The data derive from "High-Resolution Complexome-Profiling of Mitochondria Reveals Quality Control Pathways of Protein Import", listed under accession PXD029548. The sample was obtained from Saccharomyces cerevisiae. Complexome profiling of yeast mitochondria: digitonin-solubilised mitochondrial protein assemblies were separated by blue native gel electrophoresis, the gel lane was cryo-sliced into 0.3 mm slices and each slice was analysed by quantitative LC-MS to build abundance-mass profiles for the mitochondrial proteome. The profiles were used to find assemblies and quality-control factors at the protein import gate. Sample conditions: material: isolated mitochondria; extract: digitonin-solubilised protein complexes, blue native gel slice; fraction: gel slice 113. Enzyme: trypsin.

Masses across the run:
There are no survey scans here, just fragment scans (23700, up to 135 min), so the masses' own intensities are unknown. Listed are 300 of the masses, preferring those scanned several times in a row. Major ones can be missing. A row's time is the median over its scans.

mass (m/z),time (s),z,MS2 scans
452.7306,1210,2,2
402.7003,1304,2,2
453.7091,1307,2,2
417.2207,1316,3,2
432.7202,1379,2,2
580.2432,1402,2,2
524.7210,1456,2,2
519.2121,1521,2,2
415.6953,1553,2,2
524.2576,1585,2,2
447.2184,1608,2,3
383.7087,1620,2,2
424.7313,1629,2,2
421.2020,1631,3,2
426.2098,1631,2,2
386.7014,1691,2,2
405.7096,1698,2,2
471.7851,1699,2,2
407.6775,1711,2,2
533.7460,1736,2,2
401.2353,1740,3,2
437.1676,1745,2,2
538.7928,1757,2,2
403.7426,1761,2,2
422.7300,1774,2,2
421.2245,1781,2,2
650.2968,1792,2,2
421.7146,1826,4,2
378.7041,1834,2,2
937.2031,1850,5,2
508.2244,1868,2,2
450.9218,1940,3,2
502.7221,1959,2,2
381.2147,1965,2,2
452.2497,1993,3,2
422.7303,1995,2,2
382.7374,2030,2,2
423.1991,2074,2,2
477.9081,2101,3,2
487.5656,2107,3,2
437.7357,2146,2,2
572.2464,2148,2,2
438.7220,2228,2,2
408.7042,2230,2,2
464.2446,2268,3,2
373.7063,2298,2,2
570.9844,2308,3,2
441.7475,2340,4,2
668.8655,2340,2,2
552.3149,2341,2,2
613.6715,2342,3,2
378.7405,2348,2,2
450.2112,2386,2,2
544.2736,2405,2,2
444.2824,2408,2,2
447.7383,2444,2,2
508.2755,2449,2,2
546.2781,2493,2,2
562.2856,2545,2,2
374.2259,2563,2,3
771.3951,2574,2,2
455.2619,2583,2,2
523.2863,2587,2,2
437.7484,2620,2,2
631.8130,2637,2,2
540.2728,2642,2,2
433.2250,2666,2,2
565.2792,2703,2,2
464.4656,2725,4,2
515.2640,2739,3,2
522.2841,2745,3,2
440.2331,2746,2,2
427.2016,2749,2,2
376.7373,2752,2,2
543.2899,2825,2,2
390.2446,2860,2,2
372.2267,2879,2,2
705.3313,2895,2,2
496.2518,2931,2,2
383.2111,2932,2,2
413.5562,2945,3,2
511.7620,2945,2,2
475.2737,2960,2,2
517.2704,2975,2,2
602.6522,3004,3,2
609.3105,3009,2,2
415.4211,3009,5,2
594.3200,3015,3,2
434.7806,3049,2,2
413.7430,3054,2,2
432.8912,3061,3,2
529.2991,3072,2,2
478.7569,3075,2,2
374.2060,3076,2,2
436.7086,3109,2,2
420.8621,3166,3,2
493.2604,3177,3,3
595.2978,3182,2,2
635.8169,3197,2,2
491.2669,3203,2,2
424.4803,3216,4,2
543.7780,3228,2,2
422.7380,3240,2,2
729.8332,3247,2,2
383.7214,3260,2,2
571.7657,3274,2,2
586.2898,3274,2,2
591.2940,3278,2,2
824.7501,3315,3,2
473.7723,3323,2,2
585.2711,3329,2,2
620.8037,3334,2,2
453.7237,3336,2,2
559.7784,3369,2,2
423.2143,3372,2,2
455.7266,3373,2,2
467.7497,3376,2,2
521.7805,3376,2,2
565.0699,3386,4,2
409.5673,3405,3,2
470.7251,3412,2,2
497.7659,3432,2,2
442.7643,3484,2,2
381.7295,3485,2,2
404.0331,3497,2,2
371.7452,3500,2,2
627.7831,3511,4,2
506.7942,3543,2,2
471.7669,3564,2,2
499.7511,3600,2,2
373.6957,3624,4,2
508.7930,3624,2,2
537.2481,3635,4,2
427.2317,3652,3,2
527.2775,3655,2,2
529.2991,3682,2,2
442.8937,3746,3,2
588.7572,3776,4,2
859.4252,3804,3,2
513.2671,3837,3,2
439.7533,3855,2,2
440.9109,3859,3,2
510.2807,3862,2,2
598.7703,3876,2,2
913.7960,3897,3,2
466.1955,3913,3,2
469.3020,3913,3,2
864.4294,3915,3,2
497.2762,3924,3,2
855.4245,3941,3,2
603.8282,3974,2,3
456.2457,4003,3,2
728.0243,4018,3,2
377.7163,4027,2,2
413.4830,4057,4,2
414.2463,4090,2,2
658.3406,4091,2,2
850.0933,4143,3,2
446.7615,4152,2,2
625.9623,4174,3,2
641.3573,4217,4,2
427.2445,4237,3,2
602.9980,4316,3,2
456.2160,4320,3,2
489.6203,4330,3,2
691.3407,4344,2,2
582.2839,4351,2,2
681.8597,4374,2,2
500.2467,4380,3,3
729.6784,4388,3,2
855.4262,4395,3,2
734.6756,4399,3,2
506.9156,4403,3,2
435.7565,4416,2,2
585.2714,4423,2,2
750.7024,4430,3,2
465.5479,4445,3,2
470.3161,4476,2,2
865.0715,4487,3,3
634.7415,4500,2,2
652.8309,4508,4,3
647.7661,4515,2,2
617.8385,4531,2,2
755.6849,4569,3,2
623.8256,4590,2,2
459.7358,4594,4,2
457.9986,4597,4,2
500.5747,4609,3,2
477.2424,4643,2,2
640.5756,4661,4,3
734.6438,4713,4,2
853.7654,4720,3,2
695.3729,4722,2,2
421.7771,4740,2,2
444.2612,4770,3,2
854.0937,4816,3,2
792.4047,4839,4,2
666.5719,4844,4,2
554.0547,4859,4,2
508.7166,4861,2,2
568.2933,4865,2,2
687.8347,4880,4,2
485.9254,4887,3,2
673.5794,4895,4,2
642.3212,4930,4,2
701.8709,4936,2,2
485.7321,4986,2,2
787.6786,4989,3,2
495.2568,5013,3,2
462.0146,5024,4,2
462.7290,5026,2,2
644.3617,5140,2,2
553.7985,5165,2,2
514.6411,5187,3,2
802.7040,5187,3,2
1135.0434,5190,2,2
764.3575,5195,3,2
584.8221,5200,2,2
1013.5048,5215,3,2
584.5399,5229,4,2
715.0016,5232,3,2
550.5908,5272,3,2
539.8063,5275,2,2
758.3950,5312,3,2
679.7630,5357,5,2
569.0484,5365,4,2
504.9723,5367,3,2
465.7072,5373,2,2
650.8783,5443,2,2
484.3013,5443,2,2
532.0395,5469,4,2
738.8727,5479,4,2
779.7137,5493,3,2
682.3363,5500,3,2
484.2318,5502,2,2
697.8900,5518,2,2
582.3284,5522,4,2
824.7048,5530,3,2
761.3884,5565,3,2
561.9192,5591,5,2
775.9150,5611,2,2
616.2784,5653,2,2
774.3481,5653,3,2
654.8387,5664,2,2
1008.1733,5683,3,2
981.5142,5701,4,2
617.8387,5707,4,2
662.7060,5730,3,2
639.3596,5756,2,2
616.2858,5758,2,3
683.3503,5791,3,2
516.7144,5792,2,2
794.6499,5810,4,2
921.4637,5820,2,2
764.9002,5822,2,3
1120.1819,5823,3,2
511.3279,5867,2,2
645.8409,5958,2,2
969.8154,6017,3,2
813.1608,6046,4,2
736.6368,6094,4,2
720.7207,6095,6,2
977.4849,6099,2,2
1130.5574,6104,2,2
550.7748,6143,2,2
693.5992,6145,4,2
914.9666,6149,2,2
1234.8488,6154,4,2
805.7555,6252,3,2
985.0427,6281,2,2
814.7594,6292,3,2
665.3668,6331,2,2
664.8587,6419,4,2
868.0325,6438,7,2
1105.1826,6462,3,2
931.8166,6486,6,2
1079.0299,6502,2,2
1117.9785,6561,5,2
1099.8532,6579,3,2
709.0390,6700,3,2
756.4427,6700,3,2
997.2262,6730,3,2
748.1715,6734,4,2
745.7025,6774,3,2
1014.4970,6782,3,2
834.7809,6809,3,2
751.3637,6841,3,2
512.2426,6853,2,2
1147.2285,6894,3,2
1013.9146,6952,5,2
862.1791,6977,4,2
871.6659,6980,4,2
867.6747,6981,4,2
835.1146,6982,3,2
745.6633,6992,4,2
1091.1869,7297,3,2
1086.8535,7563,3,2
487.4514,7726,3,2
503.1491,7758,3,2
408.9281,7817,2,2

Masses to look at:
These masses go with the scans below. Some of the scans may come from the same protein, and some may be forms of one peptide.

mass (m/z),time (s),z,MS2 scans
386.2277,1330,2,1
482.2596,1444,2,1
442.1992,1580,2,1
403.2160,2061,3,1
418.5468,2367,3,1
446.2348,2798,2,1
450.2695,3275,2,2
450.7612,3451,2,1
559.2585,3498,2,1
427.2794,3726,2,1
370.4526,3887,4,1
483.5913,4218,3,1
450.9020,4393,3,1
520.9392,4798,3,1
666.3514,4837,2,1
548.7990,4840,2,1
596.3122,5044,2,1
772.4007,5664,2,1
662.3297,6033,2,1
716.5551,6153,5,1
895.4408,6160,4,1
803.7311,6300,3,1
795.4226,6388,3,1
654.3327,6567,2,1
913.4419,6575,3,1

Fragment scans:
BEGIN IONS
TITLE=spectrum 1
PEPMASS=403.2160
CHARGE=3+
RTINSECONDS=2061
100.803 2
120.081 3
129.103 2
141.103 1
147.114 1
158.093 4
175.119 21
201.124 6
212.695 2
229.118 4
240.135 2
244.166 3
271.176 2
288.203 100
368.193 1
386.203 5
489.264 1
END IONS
Annotated peaks: 120.081 -> Imm-F, 244.166 -> y2, 129.103 -> y1-18, 489.264 -> y5, 147.114 -> y1
Candidate peptides:
- KSVEQFSSAPK | 90%

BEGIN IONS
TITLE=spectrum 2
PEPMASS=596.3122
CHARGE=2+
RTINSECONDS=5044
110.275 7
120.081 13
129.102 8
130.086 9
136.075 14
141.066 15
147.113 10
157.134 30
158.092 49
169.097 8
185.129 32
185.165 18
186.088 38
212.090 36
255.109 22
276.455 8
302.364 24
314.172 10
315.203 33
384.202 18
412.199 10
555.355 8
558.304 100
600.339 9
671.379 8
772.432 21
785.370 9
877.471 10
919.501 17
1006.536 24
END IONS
Annotated peaks: 558.304 -> y5, 158.092 -> a2, 186.088 -> b2, 1006.536 -> y9, 255.109 -> b3-18, 772.432 -> y7, 919.501 -> y8, 120.081 -> Imm-F, 147.113 -> y1, 412.199 -> internal PAGW, 785.370 -> b8-17, 130.086 -> y1-17, 671.379 -> y6, 129.102 -> y1-18, 169.097 -> internal PA
Candidate peptides:
- NASFTIPAGWK | 99%

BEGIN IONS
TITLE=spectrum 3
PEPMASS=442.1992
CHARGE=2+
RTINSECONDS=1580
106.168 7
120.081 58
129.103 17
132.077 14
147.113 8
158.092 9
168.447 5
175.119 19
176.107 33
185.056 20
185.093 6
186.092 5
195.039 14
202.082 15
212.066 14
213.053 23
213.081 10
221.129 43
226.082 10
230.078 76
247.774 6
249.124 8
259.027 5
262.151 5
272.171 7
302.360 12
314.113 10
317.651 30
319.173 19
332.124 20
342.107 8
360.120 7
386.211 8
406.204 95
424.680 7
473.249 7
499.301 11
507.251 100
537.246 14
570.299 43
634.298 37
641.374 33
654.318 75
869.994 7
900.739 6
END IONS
Annotated peaks: 507.251 -> y5, 406.204 -> y4, 230.078 -> b2, 654.318 -> y6, 120.081 -> Imm-F, 221.129 -> internal FT-28, 213.053 -> b2-17, 319.173 -> y3, 175.119 -> y1, 202.082 -> a2, 212.066 -> b2-18, 158.092 -> y1-17, 249.124 -> internal FT, 360.120 -> b3-17, 262.151 -> y2
Candidate peptides:
- DNFTSGSR | 99%

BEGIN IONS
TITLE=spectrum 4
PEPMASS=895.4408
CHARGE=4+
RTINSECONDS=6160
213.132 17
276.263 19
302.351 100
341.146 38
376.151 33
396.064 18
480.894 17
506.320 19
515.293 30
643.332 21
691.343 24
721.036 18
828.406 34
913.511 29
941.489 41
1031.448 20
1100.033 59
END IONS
Annotated peaks: 1100.033 -> y18^2+, 941.489 -> b8, 341.146 -> internal PEN, 828.406 -> b7, 376.151 -> internal PYD, 515.293 -> y4
Candidate peptides:
- NAERPLM[Oxidation]LPENVPYDITFENVTFGYHPDRK | 60%
- something else | 40%

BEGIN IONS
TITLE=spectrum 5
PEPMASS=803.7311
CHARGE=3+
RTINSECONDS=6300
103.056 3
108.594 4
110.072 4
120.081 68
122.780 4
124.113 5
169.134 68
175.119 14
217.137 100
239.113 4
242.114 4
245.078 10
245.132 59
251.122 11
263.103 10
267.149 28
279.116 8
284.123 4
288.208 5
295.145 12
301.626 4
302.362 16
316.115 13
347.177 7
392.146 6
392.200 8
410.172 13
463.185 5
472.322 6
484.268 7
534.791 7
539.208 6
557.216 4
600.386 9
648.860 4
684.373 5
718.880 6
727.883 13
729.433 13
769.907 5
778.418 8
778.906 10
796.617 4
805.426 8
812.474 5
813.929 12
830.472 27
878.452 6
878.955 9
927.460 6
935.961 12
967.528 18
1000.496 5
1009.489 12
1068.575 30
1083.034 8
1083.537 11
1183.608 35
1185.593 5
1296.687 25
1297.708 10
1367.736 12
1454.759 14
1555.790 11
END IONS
Annotated peaks: 217.137 -> a2, 120.081 -> Imm-F, 245.132 -> b2, 1183.608 -> y10, 1068.575 -> y9, 267.149 -> internal FF-28, 830.472 -> y7, 1296.687 -> y11, 967.528 -> y8, 175.119 -> y1, 1454.759 -> y13, 316.115 -> internal DEA, 729.433 -> y6, 410.172 -> internal FFD, 727.883 -> y13^2+, 813.929 -> y15^2+, 935.961 -> y17^2+, 1367.736 -> y12, 295.145 -> internal FF, 1009.489 -> y18^2+, 1083.537 -> y19^2+ M+1, 1555.790 -> y14, 251.122 -> internal MF-28, 245.078 -> internal DE, 263.103 -> internal FD, 600.386 -> y5, 878.955 -> y16^2+ M+1, 392.200 -> b3, 279.116 -> internal MF, 805.426 -> y15-17^2+, 778.418 -> y14^2+, 1083.034 -> y19^2+, 484.268 -> y8^2+, 534.791 -> y9^2+, 878.452 -> y16^2+, 927.460 -> y17-17^2+, 392.146 -> internal FDE, 718.880 -> y13-18^2+, 472.322 -> y4, 812.474 -> y7-18, 288.208 -> y2, 1000.496 -> y18-18^2+, 684.373 -> y12^2+, 463.185 -> internal FDEA, 769.907 -> y14-17^2+, 110.072 -> Imm-H, 239.113 -> internal TH, 648.860 -> y11^2+
Candidate peptides:
- IMFFDEATSALDTHTEQALLR | 99%

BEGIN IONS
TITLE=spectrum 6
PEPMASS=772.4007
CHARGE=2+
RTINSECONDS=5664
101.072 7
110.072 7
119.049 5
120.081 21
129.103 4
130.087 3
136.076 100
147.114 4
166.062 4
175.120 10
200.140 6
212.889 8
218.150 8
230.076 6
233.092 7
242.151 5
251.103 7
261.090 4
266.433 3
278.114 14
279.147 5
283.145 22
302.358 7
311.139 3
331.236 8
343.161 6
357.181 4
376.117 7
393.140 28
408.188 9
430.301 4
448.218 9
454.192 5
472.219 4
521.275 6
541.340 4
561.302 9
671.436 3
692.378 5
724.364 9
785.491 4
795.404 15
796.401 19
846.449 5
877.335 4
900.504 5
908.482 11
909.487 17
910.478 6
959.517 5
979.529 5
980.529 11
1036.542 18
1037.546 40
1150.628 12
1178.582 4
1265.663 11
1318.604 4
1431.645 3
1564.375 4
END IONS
Annotated peaks: 136.076 -> Imm-Y, 1265.663 -> y11, 175.120 -> y1, 408.188 -> b3, 110.072 -> Imm-H, 521.275 -> b4, 279.147 -> b2, 692.378 -> y6, 846.449 -> y8-64, 166.062 -> b1
Candidate peptides:
- [Formyl]-HLELLAM[Oxidation]PGSLYR | 45%
- something else | 55%

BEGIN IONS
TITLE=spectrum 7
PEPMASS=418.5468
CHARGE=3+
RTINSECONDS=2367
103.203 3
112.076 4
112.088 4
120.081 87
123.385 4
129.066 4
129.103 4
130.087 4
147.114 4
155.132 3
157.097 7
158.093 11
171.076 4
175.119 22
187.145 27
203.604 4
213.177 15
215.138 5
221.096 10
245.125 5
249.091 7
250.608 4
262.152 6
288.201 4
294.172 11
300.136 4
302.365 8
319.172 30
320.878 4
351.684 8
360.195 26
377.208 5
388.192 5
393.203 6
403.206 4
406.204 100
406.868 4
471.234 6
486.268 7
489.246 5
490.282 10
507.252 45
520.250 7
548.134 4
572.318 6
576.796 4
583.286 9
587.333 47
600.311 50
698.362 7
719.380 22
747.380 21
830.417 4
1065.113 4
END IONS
Compared with scan 3, this peptide measures about 370.23 Da heavier. Recurring here: that scan's y1, y2, y3, y4 and y5. Shifted by that mass: that scan's b2 to 600.311 (b5 here).
Annotated peaks: 406.204 -> y4, 120.081 -> Imm-F, 600.311 -> b5, 507.252 -> y5, 319.172 -> y3, 187.145 -> a2, 719.380 -> a6, 175.119 -> y1, 747.380 -> b6, 158.093 -> y1-17, 583.286 -> b5-17, 486.268 -> b4, 520.250 -> y9^2+, 262.152 -> y2, 572.318 -> a5, 215.138 -> b2, 245.125 -> y2-17, 489.246 -> y5-18, 388.192 -> y4-18, 830.417 -> b7-18, 576.796 -> y10^2+, 203.604 -> y4^2+, 112.088 -> Imm-R-17
Candidate peptides:
- TIRDNFTSGSR | 99%

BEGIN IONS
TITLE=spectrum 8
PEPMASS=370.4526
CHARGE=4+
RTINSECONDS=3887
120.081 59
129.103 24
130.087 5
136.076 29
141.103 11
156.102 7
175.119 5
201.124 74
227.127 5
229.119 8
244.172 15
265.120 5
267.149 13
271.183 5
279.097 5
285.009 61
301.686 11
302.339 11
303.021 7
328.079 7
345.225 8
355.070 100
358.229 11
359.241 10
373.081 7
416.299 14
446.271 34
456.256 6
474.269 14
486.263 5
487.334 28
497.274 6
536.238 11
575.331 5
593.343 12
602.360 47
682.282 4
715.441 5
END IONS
Annotated peaks: 201.124 -> a2, 602.360 -> y5, 136.076 -> Imm-Y, 487.334 -> y4, 129.103 -> y1-18, 244.172 -> y4^2+, 416.299 -> y3, 301.686 -> y5^2+, 536.238 -> internal KEYD, 358.229 -> y6^2+, 229.119 -> b2, 497.274 -> y8^2+, 456.256 -> internal DALR, 486.263 -> b4, 130.087 -> y1-17, 715.441 -> y6
Candidate peptides:
- DIKEYDIDALRK | 99%

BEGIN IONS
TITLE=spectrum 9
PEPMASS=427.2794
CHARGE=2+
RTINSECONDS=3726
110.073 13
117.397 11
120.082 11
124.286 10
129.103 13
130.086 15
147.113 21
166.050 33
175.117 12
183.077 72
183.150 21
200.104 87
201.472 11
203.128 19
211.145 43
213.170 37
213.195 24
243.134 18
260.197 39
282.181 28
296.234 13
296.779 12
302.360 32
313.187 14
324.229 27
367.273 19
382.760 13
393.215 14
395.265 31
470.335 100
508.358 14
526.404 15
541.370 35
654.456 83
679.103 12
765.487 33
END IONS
Annotated peaks: 470.335 -> y4, 200.104 -> b2, 654.456 -> y6, 183.077 -> b2-17, 211.145 -> internal PL, 260.197 -> y2, 541.370 -> y5, 765.487 -> y7-17, 395.265 -> internal LAPL, 282.181 -> internal LAP, 324.229 -> internal PLI, 147.113 -> y1, 183.150 -> internal PL-28, 130.086 -> y1-17, 313.187 -> b3, 129.103 -> y1-18
Candidate peptides:
- AQLAPLIK | 99%

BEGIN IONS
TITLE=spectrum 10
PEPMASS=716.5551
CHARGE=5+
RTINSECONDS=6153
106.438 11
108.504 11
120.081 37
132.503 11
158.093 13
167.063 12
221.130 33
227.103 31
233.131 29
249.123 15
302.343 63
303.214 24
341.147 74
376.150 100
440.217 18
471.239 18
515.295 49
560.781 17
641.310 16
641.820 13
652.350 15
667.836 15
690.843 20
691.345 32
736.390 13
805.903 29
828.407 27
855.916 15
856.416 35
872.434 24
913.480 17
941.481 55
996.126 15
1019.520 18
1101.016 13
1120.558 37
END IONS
Annotated peaks: 376.150 -> internal PYD, 341.147 -> internal PEN, 941.481 -> b8, 515.295 -> y4, 1120.558 -> y9, 120.081 -> Imm-F, 691.345 -> b12^2+ M+1, 828.407 -> b7, 303.214 -> y2, 872.434 -> y7, 690.843 -> b12^2+, 440.217 -> internal PENV, 471.239 -> b4, 1019.520 -> y8, 560.781 -> y9^2+, 641.310 -> b11^2+, 652.350 -> y5, 855.916 -> y14^2+, 158.093 -> a2
Candidate peptides:
- NAERPLM[Oxidation]LPENVPYDITFENVTFGYHPDRK | 90%

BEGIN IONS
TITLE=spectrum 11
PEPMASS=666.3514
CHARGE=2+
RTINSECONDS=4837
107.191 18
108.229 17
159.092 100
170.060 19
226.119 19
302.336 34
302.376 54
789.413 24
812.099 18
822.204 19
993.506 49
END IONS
Annotated peaks: 993.506 -> y9, 789.413 -> y7
Candidate peptides:
- LPQGFDTIVGER | 60%
- something else | 40%

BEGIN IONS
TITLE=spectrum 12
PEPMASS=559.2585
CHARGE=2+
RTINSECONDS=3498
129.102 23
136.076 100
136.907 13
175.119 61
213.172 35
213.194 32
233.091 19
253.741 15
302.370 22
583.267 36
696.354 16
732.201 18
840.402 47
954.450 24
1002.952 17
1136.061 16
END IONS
Annotated peaks: 136.076 -> Imm-Y, 175.119 -> y1, 840.402 -> y7, 583.267 -> y4, 954.450 -> y8, 696.354 -> y5
Candidate peptides:
- YNGSLMNYR | 99%

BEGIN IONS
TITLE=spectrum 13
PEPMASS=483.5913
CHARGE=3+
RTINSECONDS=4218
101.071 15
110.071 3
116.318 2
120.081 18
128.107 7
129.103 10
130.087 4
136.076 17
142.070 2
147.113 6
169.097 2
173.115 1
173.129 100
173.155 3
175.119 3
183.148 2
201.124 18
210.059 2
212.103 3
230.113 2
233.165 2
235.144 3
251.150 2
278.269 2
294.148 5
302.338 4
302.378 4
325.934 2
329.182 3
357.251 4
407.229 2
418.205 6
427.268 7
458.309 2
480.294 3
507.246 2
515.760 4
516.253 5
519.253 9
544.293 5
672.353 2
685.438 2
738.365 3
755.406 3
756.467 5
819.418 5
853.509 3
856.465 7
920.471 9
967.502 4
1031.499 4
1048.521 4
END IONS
Annotated peaks: 173.129 -> a2, 120.081 -> Imm-F, 201.124 -> b2, 101.071 -> Imm-Q, 129.103 -> y1-18, 920.471 -> y7, 856.465 -> y7-64, 147.113 -> y1, 294.148 -> y2, 819.418 -> y6, 544.293 -> y4, 516.253 -> y8-17^2+, 515.760 -> y8-18^2+, 1048.521 -> y8, 1031.499 -> y8-17, 130.087 -> y1-17, 110.071 -> Imm-H, 212.103 -> internal QT-18, 329.182 -> internal SLQ, 480.294 -> y4-64, 672.353 -> y5, 230.113 -> internal QT, 251.150 -> internal HL, 407.229 -> y3
Candidate peptides:
- TVSLQTFQHLM[Oxidation]K | 99%

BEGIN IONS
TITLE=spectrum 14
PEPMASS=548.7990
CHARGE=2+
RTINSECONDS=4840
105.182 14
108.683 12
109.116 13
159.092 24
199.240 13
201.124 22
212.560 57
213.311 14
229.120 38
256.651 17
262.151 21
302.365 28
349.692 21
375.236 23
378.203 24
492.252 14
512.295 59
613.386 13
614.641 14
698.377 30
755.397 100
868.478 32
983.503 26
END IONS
Annotated peaks: 755.397 -> y6, 512.295 -> y4, 229.120 -> b2, 868.478 -> y7, 698.377 -> y5, 983.503 -> y8, 159.092 -> Imm-W, 378.203 -> y6^2+, 375.236 -> y3, 201.124 -> a2, 349.692 -> y5^2+, 262.151 -> y2, 256.651 -> y4^2+, 492.252 -> y8^2+
Candidate peptides:
- LDLGWHLSR | 99%

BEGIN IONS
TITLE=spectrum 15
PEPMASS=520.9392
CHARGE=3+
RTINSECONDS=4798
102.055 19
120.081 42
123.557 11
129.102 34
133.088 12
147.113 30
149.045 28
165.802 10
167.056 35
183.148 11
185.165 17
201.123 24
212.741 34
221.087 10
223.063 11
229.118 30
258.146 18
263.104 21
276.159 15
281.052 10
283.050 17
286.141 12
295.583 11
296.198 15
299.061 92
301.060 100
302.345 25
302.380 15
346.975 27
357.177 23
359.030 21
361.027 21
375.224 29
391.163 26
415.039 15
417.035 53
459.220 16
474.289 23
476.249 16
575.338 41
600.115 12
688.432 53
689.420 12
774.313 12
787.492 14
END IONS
Annotated peaks: 688.432 -> y6, 575.338 -> y5, 129.102 -> y1-18, 147.113 -> y1, 229.118 -> b2, 375.224 -> y3, 201.123 -> a2, 474.289 -> y4, 102.055 -> Imm-E, 258.146 -> y2-18, 276.159 -> y2, 787.492 -> y7, 774.313 -> b7
Candidate peptides:
- IDATDEEVITVVEK | 99%

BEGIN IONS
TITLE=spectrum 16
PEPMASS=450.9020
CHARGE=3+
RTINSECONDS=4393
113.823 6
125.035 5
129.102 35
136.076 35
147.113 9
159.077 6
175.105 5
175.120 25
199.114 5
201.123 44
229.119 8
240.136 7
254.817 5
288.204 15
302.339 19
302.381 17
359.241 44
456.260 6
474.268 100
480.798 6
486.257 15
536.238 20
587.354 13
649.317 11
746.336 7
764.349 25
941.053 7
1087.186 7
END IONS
Relative to scan 8, the neutral mass is about 128.10 Da lighter. Shared peaks include scan 8's b2 and b4. Shifted by that mass: scan 8's y3 to 288.204 (y2 here), y4 to 359.241 (y3 here), y5 to 474.268 (y4 here), y6 to 587.354 (y5 here).
Annotated peaks: 474.268 -> y4, 201.123 -> a2, 359.241 -> y3, 136.076 -> Imm-Y, 175.120 -> y1, 764.349 -> b6, 536.238 -> internal KEYD, 486.257 -> b4, 288.204 -> y2, 587.354 -> y5, 649.317 -> b5, 229.119 -> b2, 746.336 -> b6-18, 456.260 -> y4-18
Candidate peptides:
- DIKEYDIDALR | 99%

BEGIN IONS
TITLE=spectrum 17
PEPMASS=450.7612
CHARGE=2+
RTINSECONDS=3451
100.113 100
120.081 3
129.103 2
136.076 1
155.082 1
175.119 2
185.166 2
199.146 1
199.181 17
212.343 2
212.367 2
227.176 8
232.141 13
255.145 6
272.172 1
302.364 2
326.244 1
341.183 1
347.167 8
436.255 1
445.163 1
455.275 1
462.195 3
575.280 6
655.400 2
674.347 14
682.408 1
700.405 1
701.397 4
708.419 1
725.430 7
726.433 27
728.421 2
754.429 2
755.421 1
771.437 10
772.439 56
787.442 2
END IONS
Annotated peaks: 199.181 -> a2, 674.347 -> y6, 232.141 -> y2, 227.176 -> b2, 347.167 -> y3, 575.280 -> y5, 462.195 -> y4, 175.119 -> y1, 326.244 -> b3
Candidate peptides:
- IIVLDN[Deamidated]GR | 99%

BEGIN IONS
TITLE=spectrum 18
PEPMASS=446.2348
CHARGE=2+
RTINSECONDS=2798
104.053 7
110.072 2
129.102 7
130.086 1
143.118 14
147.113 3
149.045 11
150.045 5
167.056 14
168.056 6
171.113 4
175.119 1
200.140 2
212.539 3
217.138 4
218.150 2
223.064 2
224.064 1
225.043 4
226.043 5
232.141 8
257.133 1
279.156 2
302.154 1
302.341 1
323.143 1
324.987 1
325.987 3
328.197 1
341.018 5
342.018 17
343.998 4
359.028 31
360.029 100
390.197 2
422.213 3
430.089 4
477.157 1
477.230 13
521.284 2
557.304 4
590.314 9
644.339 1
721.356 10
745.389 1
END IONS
Annotated peaks: 143.118 -> a2, 477.230 -> y5, 721.356 -> y7, 590.314 -> y6, 104.053 -> Imm-M, 129.102 -> y1-18, 171.113 -> b2, 147.113 -> y1, 390.197 -> y4, 302.154 -> b3, 130.086 -> y1-17
Candidate peptides:
- GLMISGGEK | 99%
Looks chimeric with: HGGAVVATSPLDGR [z=3] - 175.119 -> y1, 232.141 -> y2, 422.213 -> b5, 521.284 -> b6, 557.304 -> y5, 644.339 -> y6, 745.389 -> y7

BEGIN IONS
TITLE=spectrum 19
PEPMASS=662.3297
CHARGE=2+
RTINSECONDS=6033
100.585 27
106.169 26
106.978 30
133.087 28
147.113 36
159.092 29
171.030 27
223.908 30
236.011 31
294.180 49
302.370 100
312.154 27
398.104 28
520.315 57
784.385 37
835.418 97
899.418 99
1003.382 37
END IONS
Annotated peaks: 899.418 -> y7, 835.418 -> y7-64, 294.180 -> y2, 784.385 -> y6, 147.113 -> y1, 312.154 -> b3
Candidate peptides:
- [Gln->pyro-Glu]-QSLIDM[Oxidation]ETLFK | 99%

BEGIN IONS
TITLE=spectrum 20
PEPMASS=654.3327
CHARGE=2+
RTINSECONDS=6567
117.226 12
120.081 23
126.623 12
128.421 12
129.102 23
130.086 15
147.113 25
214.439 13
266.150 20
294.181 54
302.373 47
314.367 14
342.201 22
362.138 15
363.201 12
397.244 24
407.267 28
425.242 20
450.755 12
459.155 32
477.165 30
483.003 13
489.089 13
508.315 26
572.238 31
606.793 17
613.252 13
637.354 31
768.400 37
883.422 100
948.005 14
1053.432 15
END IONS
Compared with scan 19, this peptide measures about 15.99 Da lighter. The peaks in common include that scan's y1 and y2. Shifted by that mass: that scan's y6 to 768.400, y7 to 883.422.
Annotated peaks: 883.422 -> y7, 294.181 -> y2, 768.400 -> y6, 637.354 -> y5, 477.165 -> internal DMET, 407.267 -> y3, 508.315 -> y4, 147.113 -> y1, 397.244 -> a4, 120.081 -> Imm-F, 129.102 -> y1-18, 342.201 -> internal LID, 425.242 -> b4, 130.086 -> y1-17, 362.138 -> internal MET
Candidate peptides:
- [Gln->pyro-Glu]-QSLIDMETLFK | 99%

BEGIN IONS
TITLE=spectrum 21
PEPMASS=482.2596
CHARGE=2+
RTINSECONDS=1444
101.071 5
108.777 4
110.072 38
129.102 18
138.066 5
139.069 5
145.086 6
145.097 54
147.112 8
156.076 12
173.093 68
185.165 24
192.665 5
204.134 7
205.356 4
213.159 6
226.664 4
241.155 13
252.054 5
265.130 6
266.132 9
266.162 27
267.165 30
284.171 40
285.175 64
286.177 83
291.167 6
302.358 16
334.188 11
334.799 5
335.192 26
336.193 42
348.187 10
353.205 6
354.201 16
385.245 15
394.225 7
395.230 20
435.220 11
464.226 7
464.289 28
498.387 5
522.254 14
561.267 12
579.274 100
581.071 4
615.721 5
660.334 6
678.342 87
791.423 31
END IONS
Annotated peaks: 579.274 -> y7, 678.342 -> y8, 286.177 -> b3, 173.093 -> b2, 145.097 -> a2, 791.423 -> y9, 185.165 -> internal IV-28, 129.102 -> y1-18, 385.245 -> b4, 522.254 -> y6, 561.267 -> y7-18, 435.220 -> y5, 348.187 -> y4, 147.112 -> y1, 204.134 -> y2, 291.167 -> y3, 660.334 -> y8-18, 213.159 -> internal IV
Candidate peptides:
- TAIVGSSGSGK | 99%

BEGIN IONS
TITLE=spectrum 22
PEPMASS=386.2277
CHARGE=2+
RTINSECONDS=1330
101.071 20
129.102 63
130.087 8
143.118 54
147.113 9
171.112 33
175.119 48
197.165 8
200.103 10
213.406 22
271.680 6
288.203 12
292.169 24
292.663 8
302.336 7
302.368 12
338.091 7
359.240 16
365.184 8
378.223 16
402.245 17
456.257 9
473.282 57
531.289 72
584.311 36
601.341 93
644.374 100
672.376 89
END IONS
Annotated peaks: 601.341 -> y5, 672.376 -> y6, 473.282 -> y4, 143.118 -> a2, 175.119 -> y1, 584.311 -> y5-17, 171.112 -> b2, 101.071 -> Imm-Q, 359.240 -> y3, 288.203 -> y2, 200.103 -> internal AQ, 456.257 -> y4-17, 292.663 -> y5-17^2+
Candidate peptides:
- VAQNAIR | 99%

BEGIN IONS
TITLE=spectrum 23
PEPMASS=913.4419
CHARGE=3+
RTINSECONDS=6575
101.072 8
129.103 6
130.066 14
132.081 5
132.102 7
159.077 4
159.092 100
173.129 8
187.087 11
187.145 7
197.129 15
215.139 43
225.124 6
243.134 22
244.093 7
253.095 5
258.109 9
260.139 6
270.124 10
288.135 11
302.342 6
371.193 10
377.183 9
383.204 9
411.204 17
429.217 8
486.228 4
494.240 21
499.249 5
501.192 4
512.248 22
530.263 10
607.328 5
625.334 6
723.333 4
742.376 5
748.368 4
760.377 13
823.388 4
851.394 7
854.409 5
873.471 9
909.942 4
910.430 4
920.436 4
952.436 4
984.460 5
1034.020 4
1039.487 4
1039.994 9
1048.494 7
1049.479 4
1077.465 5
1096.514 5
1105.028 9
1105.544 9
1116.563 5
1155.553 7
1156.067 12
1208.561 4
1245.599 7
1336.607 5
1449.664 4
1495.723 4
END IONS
Annotated peaks: 159.092 -> Imm-W, 215.139 -> a2, 512.248 -> b4-18, 243.134 -> b2, 494.240 -> internal HLEN, 411.204 -> b3-18, 760.377 -> y6, 288.135 -> internal WT, 270.124 -> internal WT-18, 530.263 -> b4, 371.193 -> y3-18, 1039.994 -> y17-17^2+, 1105.028 -> y18^2+, 873.471 -> y7, 258.109 -> internal QE, 429.217 -> b3, 101.072 -> Imm-Q, 1155.553 -> y19^2+, 244.093 -> internal EN, 1048.494 -> y17^2+, 1245.599 -> y10, 132.102 -> y1, 225.124 -> b2-18, 625.334 -> b5-18, 260.139 -> internal WT-28, 1116.563 -> y9, 1096.514 -> y18-17^2+, 742.376 -> y6-18, 253.095 -> internal DH, 984.460 -> y16^2+, 499.249 -> y4-18, 1495.723 -> y12, 1039.487 -> y17-18^2+, 748.368 -> y12^2+, 501.192 -> internal DQQE
Candidate peptides:
- ELWTIQEDLDHLENELKDQQEL | 99%

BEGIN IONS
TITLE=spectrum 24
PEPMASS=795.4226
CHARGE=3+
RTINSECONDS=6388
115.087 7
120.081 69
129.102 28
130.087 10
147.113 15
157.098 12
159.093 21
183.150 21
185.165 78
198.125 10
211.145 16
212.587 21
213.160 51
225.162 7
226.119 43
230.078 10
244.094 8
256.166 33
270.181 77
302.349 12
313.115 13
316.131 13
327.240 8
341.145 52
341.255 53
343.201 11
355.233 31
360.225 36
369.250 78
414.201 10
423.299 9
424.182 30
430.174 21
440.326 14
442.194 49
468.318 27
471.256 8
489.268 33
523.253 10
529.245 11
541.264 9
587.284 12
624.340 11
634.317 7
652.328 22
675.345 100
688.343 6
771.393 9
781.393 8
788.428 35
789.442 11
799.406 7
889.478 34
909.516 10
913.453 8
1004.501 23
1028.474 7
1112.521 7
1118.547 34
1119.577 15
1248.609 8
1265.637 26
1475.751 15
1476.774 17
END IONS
Annotated peaks: 675.345 -> y5, 369.250 -> b4, 185.165 -> a2, 270.181 -> b3, 120.081 -> Imm-F, 341.255 -> a4, 341.145 -> internal PQD, 213.160 -> b2, 442.194 -> internal PQDT, 226.119 -> internal PQ, 360.225 -> y3, 788.428 -> y6, 1118.547 -> y9, 889.478 -> y7, 489.268 -> y4, 256.166 -> internal GVV, 129.102 -> y1-18, 468.318 -> b5, 1004.501 -> y8, 652.328 -> internal PQDTPL, 430.174 -> internal WEN, 159.093 -> Imm-W, 183.150 -> internal PL-28, 211.145 -> internal PL, 147.113 -> y1, 1475.751 -> y12, 440.326 -> a5, 316.131 -> internal WE, 157.098 -> internal GV, 587.284 -> internal PLFND, 343.201 -> y3-17, 529.245 -> internal WENV, 198.125 -> internal PQ-28, 130.087 -> y1-17, 230.078 -> internal ND, 244.094 -> internal QD, 471.256 -> y4-18
Candidate peptides:
- VIGVVPQDTPLFNDTIWENVK | 99%

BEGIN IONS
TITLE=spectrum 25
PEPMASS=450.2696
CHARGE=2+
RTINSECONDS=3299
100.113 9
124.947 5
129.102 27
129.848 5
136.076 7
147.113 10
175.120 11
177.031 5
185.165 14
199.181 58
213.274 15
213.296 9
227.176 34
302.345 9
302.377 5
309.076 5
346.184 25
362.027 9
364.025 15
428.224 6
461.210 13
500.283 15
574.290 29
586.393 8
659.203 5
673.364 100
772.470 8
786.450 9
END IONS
Relative to scan 17, this peptide measures about 0.98 Da lighter. The peaks in common include scan 17's b2 and y1. Moved by the same mass: that scan's y3 to 346.184, y4 to 461.210, y5 to 574.290, y6 to 673.364.
Annotated peaks: 673.364 -> y6, 199.181 -> a2, 227.176 -> b2, 574.290 -> y5, 346.184 -> y3, 461.210 -> y4, 175.120 -> y1, 786.450 -> y7
Candidate peptides:
- IIVLDNGR | 99%

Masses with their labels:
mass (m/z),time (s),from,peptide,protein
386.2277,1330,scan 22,VAQNAIR,ATM1
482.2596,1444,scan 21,TAIVGSSGSGK,ATM1
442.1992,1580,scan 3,DNFTSGSR,ATM1
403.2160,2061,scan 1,KSVEQFSSAPK,ATM1
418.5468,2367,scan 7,TIRDNFTSGSR,ATM1
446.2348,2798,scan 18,GLMISGGEK,ATM1
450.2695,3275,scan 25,IIVLDNGR,ATM1
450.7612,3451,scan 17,IIVLDN[Deamidated]GR,ATM1
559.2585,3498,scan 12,YNGSLMNYR,ATM1
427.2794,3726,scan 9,AQLAPLIK,ATM1
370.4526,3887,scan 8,DIKEYDIDALRK,ATM1
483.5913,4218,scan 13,TVSLQTFQHLM[Oxidation]K,ATM1
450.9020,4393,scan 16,DIKEYDIDALR,ATM1
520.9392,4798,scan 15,IDATDEEVITVVEK,ATM1
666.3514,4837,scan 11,LPQGFDTIVGER (uncertain),"ATM1, if the peptide is right"
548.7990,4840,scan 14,LDLGWHLSR,ATM1
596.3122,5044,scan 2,NASFTIPAGWK,ATM1
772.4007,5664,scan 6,[Formyl]-HLELLAM[Oxidation]PGSLYR (only a guess),"ATM1, if the peptide is right"
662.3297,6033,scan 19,[Gln->pyro-Glu]-QSLIDM[Oxidation]ETLFK,ATM1
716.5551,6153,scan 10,NAERPLM[Oxidation]LPENVPYDITFENVTFGYHPDRK,ATM1
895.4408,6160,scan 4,NAERPLM[Oxidation]LPENVPYDITFENVTFGYHPDRK (uncertain),"ATM1, if the peptide is right"
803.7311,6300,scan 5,IMFFDEATSALDTHTEQALLR,ATM1
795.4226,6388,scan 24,VIGVVPQDTPLFNDTIWENVK,ATM1
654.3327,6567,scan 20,[Gln->pyro-Glu]-QSLIDMETLFK,ATM1
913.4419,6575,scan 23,ELWTIQEDLDHLENELKDQQEL,ATM1

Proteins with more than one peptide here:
- Scans 1, 2, 3, 5, 7, 8, 9, 10, 12, 13, 14, 15, 16, 17, 18, 19, 20, 21, 22, 23, 24 and 25: 20 peptides of Iron-sulfur clusters transporter ATM1, mitochondrial (ATM1, P40416). These scans cover residues 62-72, 182-209, 321-329, 401-411, 421-450, 454-475, 499-531, 535-556, 570-578, 593-624, 642-649 and 669-690 of its 690 residues. Scans 4, 6 and 11 may belong here too.